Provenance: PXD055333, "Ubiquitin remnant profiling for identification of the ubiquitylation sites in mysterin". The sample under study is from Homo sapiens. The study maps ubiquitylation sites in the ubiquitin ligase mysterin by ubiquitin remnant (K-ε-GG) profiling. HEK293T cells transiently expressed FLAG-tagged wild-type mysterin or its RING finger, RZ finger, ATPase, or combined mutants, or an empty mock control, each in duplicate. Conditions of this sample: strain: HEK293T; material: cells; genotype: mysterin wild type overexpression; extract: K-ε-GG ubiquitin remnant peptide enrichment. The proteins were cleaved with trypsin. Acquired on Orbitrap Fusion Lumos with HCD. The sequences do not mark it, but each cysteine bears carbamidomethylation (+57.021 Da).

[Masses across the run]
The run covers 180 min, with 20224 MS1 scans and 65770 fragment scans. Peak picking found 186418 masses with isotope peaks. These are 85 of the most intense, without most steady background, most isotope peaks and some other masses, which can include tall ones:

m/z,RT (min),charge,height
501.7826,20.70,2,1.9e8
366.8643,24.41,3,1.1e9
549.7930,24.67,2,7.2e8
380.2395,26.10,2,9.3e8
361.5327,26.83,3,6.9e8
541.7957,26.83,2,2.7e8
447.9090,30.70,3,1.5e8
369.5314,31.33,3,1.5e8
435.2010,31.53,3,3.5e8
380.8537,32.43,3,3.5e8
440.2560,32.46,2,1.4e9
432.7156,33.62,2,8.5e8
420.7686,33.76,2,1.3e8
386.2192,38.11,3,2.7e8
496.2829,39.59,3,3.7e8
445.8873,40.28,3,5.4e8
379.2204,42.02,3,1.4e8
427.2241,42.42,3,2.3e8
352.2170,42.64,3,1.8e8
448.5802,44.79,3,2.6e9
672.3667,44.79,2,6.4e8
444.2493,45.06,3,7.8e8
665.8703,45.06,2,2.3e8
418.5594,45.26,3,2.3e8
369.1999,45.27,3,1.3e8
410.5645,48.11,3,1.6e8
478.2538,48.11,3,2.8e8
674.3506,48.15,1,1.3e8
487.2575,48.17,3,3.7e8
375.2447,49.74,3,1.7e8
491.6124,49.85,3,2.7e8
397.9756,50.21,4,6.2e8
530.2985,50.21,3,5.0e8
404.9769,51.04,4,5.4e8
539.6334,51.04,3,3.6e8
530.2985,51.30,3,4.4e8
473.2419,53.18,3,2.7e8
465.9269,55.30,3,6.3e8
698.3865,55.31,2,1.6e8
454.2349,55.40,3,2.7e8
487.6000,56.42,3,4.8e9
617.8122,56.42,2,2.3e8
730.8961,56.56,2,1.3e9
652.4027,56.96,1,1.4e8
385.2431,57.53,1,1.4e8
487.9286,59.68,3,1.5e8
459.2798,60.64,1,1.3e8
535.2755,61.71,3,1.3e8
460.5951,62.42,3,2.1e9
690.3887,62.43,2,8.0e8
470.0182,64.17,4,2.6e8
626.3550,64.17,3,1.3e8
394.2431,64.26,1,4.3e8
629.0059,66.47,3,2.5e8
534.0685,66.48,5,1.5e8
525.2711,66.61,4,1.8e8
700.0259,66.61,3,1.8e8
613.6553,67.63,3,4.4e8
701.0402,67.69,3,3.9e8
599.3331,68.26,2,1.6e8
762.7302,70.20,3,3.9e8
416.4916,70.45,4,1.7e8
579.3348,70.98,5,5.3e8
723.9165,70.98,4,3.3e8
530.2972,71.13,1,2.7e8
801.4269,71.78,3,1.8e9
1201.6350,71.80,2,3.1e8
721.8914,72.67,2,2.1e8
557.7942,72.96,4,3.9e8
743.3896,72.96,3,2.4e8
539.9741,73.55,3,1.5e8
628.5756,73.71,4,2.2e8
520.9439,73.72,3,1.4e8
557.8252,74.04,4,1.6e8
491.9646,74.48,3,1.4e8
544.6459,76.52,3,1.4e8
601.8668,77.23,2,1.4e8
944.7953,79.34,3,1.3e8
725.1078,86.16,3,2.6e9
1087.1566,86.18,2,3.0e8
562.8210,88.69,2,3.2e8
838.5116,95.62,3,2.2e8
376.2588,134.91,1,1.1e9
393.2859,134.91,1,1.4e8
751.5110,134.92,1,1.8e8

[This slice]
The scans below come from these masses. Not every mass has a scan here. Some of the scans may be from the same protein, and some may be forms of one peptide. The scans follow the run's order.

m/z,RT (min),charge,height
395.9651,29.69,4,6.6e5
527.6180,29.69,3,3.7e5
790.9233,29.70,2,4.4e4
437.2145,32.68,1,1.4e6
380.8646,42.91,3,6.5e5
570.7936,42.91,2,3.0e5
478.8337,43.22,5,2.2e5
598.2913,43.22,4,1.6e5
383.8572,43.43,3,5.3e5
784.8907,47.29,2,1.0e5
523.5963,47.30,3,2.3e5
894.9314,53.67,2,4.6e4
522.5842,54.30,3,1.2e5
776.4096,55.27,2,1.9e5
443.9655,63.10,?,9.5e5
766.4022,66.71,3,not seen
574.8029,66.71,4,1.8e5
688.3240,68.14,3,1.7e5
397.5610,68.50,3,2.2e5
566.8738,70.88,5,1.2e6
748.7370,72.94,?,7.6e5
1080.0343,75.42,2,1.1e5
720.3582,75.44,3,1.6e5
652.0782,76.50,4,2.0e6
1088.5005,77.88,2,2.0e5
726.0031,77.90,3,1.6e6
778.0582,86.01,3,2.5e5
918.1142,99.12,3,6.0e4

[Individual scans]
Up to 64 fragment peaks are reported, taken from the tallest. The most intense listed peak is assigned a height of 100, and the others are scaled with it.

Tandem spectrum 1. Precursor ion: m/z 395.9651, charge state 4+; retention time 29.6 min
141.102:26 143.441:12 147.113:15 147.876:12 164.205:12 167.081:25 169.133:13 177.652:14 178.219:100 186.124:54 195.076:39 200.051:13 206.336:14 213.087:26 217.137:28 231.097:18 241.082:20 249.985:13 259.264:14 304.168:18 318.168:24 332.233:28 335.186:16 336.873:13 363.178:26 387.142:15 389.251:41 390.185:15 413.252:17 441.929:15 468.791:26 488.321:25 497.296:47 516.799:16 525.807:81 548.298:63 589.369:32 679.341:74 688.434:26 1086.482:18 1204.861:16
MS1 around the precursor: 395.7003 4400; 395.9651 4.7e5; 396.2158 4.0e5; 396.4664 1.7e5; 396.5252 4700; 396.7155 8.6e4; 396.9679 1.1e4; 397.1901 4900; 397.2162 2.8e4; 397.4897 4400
Matches:
* EESGKPGAHVTVK[GG]K (95%)
Fragment assignments: y9^2 = 525.807, y2 = 389.251, y4 = 589.369, int(PGAH) = 363.178, y5 = 688.434, y3 = 488.321, b2-H2O = 241.082, a2 = 231.097, y6^2 = 413.252, y9-H2O^2 = 516.799, y1 = 147.113

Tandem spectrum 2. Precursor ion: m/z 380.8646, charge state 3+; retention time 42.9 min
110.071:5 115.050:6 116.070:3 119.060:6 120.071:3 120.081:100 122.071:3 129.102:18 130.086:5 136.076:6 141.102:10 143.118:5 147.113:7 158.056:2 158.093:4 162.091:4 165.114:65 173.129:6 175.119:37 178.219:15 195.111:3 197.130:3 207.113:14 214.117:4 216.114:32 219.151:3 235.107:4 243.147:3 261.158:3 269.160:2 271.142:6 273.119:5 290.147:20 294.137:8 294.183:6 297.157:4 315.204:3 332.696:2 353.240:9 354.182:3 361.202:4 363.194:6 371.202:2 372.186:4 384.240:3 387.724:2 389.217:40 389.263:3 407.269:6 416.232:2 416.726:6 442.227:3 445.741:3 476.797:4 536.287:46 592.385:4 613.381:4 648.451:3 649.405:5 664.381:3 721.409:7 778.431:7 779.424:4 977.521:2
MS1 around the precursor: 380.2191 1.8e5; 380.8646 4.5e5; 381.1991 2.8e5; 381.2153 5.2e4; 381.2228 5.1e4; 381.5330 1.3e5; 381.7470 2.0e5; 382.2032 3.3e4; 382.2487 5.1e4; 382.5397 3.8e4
Matches:
* FSQK[GG]FVDR (99%)
Fragment assignments: imm F = 120.081, y4 = 536.287, y3 = 389.217, y1 = 175.119, y2 = 290.147, a2 = 207.113, y5 = 778.431, y2-NH3 = 273.119, b2 = 235.107, y3-NH3 = 372.186, y1-NH3 = 158.093, y3^2 = 195.111, y3-H2O = 371.202

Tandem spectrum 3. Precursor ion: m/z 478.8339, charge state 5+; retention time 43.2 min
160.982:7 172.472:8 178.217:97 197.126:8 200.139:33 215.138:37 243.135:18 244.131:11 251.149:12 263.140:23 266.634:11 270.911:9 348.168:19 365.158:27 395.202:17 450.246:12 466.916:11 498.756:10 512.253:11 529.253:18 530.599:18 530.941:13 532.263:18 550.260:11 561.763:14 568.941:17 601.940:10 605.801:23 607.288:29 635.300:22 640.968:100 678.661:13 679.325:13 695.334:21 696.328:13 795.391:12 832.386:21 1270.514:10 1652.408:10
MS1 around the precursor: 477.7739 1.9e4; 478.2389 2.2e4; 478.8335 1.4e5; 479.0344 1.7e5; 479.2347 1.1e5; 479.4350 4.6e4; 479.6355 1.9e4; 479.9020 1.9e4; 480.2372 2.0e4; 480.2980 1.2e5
Matches:
* LENITDDHK[GG]HQIHYHYGR (99%)
Fragment assignments: y14^3 = 640.968, a2 = 215.138, y13^3 = 607.288, y9^2 = 605.801, y6 = 832.386, y5 = 695.334, y5^2 = 348.168, b2 = 243.135, y11^3 = 530.599, y4 = 532.263, y3 = 395.202, y12^3 = 568.941, y15^3 = 678.661, y11^2 = 795.391, int(IH) = 251.149, y4^2 = 266.634

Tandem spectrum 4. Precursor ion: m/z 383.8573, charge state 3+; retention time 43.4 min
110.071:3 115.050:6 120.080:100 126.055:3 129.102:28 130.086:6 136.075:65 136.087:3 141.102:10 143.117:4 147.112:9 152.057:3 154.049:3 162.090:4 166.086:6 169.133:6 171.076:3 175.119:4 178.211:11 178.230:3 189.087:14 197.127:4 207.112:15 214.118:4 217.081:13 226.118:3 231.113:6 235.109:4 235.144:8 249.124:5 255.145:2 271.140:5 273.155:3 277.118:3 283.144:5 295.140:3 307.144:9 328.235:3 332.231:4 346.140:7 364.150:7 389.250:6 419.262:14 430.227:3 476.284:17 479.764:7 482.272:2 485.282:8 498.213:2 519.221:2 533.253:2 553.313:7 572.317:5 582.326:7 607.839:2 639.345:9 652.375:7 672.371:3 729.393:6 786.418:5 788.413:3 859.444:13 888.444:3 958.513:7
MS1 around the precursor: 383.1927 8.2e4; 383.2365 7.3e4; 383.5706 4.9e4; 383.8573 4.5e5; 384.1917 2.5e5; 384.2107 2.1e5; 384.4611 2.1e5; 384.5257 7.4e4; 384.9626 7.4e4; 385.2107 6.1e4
Matches:
* FSEFYSK[GG]K (99%)
Fragment assignments: imm F = 120.080, imm Y = 136.075, y1-H2O = 129.102, y3 = 476.284, a2 = 207.112, int(SE-CO) = 189.087, int(SE) = 217.081, y4 = 639.345, y1 = 147.112, b3 = 364.150, b3-H2O = 346.140, y2 = 389.250, y1-NH3 = 130.086, y5 = 786.418, int(EF-CO) = 249.124, b2 = 235.109, int(EF) = 277.118

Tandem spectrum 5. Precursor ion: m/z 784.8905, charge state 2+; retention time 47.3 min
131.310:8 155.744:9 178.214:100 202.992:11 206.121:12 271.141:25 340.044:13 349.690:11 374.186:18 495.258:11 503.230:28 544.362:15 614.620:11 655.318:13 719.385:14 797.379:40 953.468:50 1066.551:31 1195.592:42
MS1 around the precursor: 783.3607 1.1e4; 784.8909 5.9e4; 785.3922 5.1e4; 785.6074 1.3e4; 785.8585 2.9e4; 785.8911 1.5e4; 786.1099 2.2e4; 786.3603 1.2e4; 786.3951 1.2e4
Matches:
* MK[GG]ELGVSTNANYK (90%)
Fragment assignments: y9 = 953.468, y11 = 1195.592, y7 = 797.379, y10 = 1066.551, b3 = 503.230, b2 = 374.186, b5-H2O = 655.318, y4 = 495.258

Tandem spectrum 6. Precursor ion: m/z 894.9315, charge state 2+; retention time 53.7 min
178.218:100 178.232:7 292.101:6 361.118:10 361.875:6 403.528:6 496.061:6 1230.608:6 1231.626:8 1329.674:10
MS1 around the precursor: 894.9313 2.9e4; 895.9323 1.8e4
Matches:
* CEAVVAELK[GG]QEDQR (60%)
* something unlisted (40%)
Fragment assignments: b3 = 361.118, y10 = 1329.674, y9 = 1230.608

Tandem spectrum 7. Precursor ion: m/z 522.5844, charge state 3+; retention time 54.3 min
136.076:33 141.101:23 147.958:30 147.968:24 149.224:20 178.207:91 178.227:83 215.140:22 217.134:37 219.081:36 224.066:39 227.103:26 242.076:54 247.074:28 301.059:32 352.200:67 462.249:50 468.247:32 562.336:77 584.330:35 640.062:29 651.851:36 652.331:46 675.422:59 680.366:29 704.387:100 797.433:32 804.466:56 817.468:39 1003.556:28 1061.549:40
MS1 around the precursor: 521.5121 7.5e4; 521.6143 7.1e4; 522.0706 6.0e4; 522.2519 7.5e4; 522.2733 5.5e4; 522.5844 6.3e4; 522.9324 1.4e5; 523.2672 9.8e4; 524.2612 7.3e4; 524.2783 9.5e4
Matches:
* MDASTGDAIK[GG]TWR (90%)
Fragment assignments: y4 = 704.387, y3 = 462.249, y5 = 817.468, a2 = 219.081, b2 = 247.074

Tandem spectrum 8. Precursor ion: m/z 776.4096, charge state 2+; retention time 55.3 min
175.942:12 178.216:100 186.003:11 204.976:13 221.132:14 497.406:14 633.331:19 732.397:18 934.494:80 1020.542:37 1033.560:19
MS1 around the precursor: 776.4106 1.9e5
Matches:
* GVTFNVTTVDTK[GG]R (90%)
Fragment assignments: y7 = 934.494, y4 = 633.331, y8 = 1033.560, y5 = 732.397

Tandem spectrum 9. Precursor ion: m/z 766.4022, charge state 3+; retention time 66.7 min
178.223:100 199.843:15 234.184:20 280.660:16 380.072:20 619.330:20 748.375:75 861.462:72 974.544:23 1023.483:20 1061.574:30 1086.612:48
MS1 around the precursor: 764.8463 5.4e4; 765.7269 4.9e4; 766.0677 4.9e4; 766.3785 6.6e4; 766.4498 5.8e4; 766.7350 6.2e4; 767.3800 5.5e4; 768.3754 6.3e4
Matches:
* ILEAHQNVAQMSLIEAK[GG]MR via the M+1 peak (90%)
Fragment assignments: y5 = 748.375, y6 = 861.462, y8 = 1061.574, y7 = 974.544, y4 = 619.330

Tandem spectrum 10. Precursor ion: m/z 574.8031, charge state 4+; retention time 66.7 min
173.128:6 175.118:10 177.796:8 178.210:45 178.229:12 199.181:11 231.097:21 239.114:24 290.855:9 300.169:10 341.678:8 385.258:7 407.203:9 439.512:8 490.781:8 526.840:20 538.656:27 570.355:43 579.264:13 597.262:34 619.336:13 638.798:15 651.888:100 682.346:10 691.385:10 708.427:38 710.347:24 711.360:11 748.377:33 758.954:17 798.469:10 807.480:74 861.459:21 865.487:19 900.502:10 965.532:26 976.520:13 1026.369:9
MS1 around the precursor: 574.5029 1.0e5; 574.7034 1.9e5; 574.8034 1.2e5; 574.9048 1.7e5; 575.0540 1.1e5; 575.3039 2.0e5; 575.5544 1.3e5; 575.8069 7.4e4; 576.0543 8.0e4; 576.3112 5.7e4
Matches:
* ILEAHQNVAQMSLIEAK[GG]MR (90%)
Fragment assignments: y5 = 748.377, y6 = 861.459, b9 = 976.520, y4 = 619.336, a2 = 199.181, y1 = 175.118

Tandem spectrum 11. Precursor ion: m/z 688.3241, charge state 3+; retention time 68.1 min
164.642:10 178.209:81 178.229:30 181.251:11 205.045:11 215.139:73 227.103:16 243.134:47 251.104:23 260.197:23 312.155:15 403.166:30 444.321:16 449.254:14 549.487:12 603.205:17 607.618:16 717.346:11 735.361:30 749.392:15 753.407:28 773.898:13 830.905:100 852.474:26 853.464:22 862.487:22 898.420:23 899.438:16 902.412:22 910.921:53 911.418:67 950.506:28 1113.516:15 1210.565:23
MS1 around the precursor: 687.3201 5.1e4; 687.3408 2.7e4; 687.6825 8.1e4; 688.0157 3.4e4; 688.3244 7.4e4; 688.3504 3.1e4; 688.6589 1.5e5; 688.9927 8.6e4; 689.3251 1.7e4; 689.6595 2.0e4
Matches:
* LECPETDCEK[GG]GWALLK (85%)
* LECPETDCEKGWALLK[GG] (5%)
These differ only in where the modification sits.
Fragment assignments, assuming the first: y13^2 = 830.905, a2 = 215.139, y14^2 13C = 911.418, y14^2 = 910.921, b2 = 243.134, b3 = 403.166, y2 = 260.197, y14-NH3^2 = 902.412, int(PETDC) = 603.205, y14^3 = 607.618, y4 = 444.321

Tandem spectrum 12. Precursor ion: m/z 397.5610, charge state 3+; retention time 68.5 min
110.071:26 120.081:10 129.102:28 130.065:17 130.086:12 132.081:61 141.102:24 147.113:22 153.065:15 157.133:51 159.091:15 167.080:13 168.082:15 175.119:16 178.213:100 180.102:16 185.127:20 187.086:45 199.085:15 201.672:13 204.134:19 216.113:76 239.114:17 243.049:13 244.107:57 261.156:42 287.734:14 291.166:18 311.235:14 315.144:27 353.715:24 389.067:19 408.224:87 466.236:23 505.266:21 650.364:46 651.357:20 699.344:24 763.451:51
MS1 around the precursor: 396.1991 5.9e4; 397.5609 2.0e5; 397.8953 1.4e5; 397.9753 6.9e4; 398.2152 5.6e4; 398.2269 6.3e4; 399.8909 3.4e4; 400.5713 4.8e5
Matches:
* GWALLK[GG]FGGK (99%)
Fragment assignments: y4 = 408.224, a2 = 216.113, b2 = 244.107, int(AL-CO) = 157.133, y6 = 763.451, y5 = 650.364, y3 = 261.156, y1-H2O = 129.102, b3 = 315.144, y1 = 147.113, int(AL) = 185.127, y2 = 204.134, imm W = 159.091, y1-NH3 = 130.086, imm F = 120.081

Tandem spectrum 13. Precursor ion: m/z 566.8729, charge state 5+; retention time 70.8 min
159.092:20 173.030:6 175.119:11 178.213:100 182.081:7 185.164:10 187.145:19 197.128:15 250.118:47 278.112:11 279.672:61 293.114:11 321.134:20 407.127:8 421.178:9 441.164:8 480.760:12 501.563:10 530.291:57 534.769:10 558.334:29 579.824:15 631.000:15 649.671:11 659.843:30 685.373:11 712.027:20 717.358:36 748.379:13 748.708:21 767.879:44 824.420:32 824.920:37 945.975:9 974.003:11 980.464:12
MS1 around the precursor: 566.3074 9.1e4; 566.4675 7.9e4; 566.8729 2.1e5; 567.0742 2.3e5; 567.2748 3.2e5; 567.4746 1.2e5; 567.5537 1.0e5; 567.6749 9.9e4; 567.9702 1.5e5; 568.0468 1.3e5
Matches:
* NYYEQWGK[GG]LTDCVVMRDPASKR (99%)
Fragment assignments: y5^2 = 279.672, y9^2 = 530.291, a2 = 250.118, y13^2 = 767.879, y14^2 13C = 824.920, y12^2 = 717.358, y14^2 = 824.420, y11^2 = 659.843, y5 = 558.334, imm W = 159.092, y10^2 = 579.824, y8^2 = 480.760, b2 = 278.112, y16^3 = 649.671, y1 = 175.119, y16^2 = 974.003, int(YE) = 293.114

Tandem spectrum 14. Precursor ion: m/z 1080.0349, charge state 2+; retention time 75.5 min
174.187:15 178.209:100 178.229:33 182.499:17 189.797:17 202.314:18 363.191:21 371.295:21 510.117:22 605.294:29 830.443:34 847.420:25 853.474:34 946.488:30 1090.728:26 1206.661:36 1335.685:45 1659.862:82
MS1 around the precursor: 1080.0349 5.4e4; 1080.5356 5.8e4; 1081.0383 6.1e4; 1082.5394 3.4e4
Matches:
* [Acetyl]-AEEQPQVELFVK[GG]AGSDGAK (85%)
* [Acetyl]-AEEQPQVELFVKAGSDGAK[GG] (5%)
These differ only in where the modification sits.
Fragment assignments, assuming the first: y15 = 1659.862, y12 = 1335.685, y11 = 1206.661, y15^2 = 830.443, y9 = 946.488, y7 = 605.294, y8 = 847.420

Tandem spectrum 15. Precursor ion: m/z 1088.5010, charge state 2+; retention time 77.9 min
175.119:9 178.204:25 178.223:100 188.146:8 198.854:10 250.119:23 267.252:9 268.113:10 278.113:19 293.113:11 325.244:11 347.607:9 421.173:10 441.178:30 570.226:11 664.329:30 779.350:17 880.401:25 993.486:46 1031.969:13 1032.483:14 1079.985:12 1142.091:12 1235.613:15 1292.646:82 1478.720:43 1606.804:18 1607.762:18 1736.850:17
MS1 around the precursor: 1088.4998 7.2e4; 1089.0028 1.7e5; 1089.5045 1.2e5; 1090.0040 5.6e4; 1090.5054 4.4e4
Matches:
* NYYEQWGK[GG]LTDCVVMR (99%)
Fragment assignments: y10 = 1292.646, y8 = 993.486, y11 = 1478.720, y5 = 664.329, b3 = 441.178, y7 = 880.401, a2 = 250.119, b2 = 278.113, y12 = 1606.804, y6 = 779.350, y9 = 1235.613, prec-NH3^2 = 1079.985, int(YE) = 293.113, b4 = 570.226, int(YEQ) = 421.173, y1 = 175.119

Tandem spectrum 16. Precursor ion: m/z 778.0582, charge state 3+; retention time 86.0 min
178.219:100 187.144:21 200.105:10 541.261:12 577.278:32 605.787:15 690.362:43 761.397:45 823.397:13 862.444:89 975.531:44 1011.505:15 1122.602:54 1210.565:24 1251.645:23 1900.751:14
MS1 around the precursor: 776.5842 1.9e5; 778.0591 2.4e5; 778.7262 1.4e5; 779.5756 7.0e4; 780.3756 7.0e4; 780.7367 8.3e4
Matches:
* AQK[GG]IDPENAEFLTALCELR (90%)
Fragment assignments: y7 = 862.444, y9 = 1122.602, y6 = 761.397, y8 = 975.531, y5 = 690.362, y4 = 577.278, b10 = 1210.565, y10 = 1251.645, b10^2 = 605.787, y14-NH3^2 = 823.397, b9^2 = 541.261, b2 = 200.105

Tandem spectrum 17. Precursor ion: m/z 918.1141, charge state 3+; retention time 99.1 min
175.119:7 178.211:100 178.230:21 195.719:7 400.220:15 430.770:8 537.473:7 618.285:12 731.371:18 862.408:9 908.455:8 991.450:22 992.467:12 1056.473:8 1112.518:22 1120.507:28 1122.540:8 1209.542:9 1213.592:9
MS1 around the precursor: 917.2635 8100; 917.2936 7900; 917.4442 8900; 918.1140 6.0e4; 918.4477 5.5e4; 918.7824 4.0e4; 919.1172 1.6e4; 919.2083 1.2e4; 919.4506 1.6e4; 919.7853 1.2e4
Matches:
* VTQAIQSFCLEK[GG]IEEMLENAER (90%)
Fragment assignments: y9 = 1120.507, y8 = 991.450, y6 = 731.371, b4 = 400.220, y5 = 618.285, y7 = 862.408, y1 = 175.119

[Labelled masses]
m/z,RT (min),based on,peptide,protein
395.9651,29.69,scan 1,EESGKPGAHVTVK[GG]K,HNRNPA2B1
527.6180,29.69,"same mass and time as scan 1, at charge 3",EESGKPGAHVTVK[GG]K,HNRNPA2B1
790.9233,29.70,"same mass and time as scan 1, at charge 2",EESGKPGAHVTVK[GG]K,HNRNPA2B1
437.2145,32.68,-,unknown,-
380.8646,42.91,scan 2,FSQK[GG]FVDR,MRE11
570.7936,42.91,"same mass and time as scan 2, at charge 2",FSQK[GG]FVDR,MRE11
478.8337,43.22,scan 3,LENITDDHK[GG]HQIHYHYGR,IFIT5
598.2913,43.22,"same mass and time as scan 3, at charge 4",LENITDDHK[GG]HQIHYHYGR,IFIT5
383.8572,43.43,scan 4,FSEFYSK[GG]K,UBLCP1
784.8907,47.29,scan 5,MK[GG]ELGVSTNANYK,UBLCP1
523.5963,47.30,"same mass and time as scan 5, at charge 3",MK[GG]ELGVSTNANYK,UBLCP1
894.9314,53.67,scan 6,CEAVVAELK[GG]QEDQR (uncertain),"CEP131, if the peptide is right"
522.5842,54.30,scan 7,MDASTGDAIK[GG]TWR,FERMT2
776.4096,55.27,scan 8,GVTFNVTTVDTK[GG]R,CLIC1
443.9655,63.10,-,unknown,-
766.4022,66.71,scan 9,ILEAHQNVAQMSLIEAK[GG]MR via the M+1 peak,FERMT2
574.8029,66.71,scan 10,ILEAHQNVAQMSLIEAK[GG]MR,FERMT2
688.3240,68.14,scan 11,LECPETDCEK[GG]GWALLK (site uncertain),IFIT5
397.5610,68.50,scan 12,GWALLK[GG]FGGK,IFIT5
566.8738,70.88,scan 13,NYYEQWGK[GG]LTDCVVMRDPASKR,HNRNPA2B1
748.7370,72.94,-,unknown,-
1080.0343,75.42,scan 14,[Acetyl]-AEEQPQVELFVK[GG]AGSDGAK (site uncertain),CLIC1
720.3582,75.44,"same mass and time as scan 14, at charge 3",[Acetyl]-AEEQPQVELFVK[GG]AGSDGAK (site uncertain),CLIC1
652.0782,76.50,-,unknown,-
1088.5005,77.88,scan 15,NYYEQWGK[GG]LTDCVVMR,HNRNPA2B1
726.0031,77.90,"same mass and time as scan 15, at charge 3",NYYEQWGK[GG]LTDCVVMR,HNRNPA2B1
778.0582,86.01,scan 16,AQK[GG]IDPENAEFLTALCELR,IFIT5
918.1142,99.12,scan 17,VTQAIQSFCLEK[GG]IEEMLENAER,MRE11

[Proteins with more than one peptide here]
- Scans 1, 13 and 15: 3 peptides of Heterogeneous nuclear ribonucleoproteins A2/B1 (HNRNPA2B1, P22626). These scans cover residues 39-60 and 100-113 of its 353 residues.
- Scans 2 and 17: 2 peptides of Double-strand break repair protein MRE11 (MRE11, P49959). These scans cover residues 328-349 and 381-388 of its 708 residues.
- Scans 3, 11, 12 and 16: 4 peptides of Interferon-induced protein with tetratricopeptide repeats 5 (IFIT5, Q13325). These scans cover residues 135-154, 367-384 and 461-479 of its 482 residues.
- Scans 4 and 5: 2 peptides of Ubiquitin-like domain-containing CTD phosphatase 1 (UBLCP1, Q8WVY7). These scans cover residues 194-206 and 239-246 of its 318 residues.
- Scans 7, 9 and 10: 2 peptides of Fermitin family homolog 2 (FERMT2, Q96AC1). These scans cover residues 539-557 and 596-608 of its 680 residues.
- Scans 8 and 14: 2 peptides of Chloride intracellular channel protein 1 (CLIC1, O00299). These scans cover residues 2-20 and 38-50 of its 241 residues.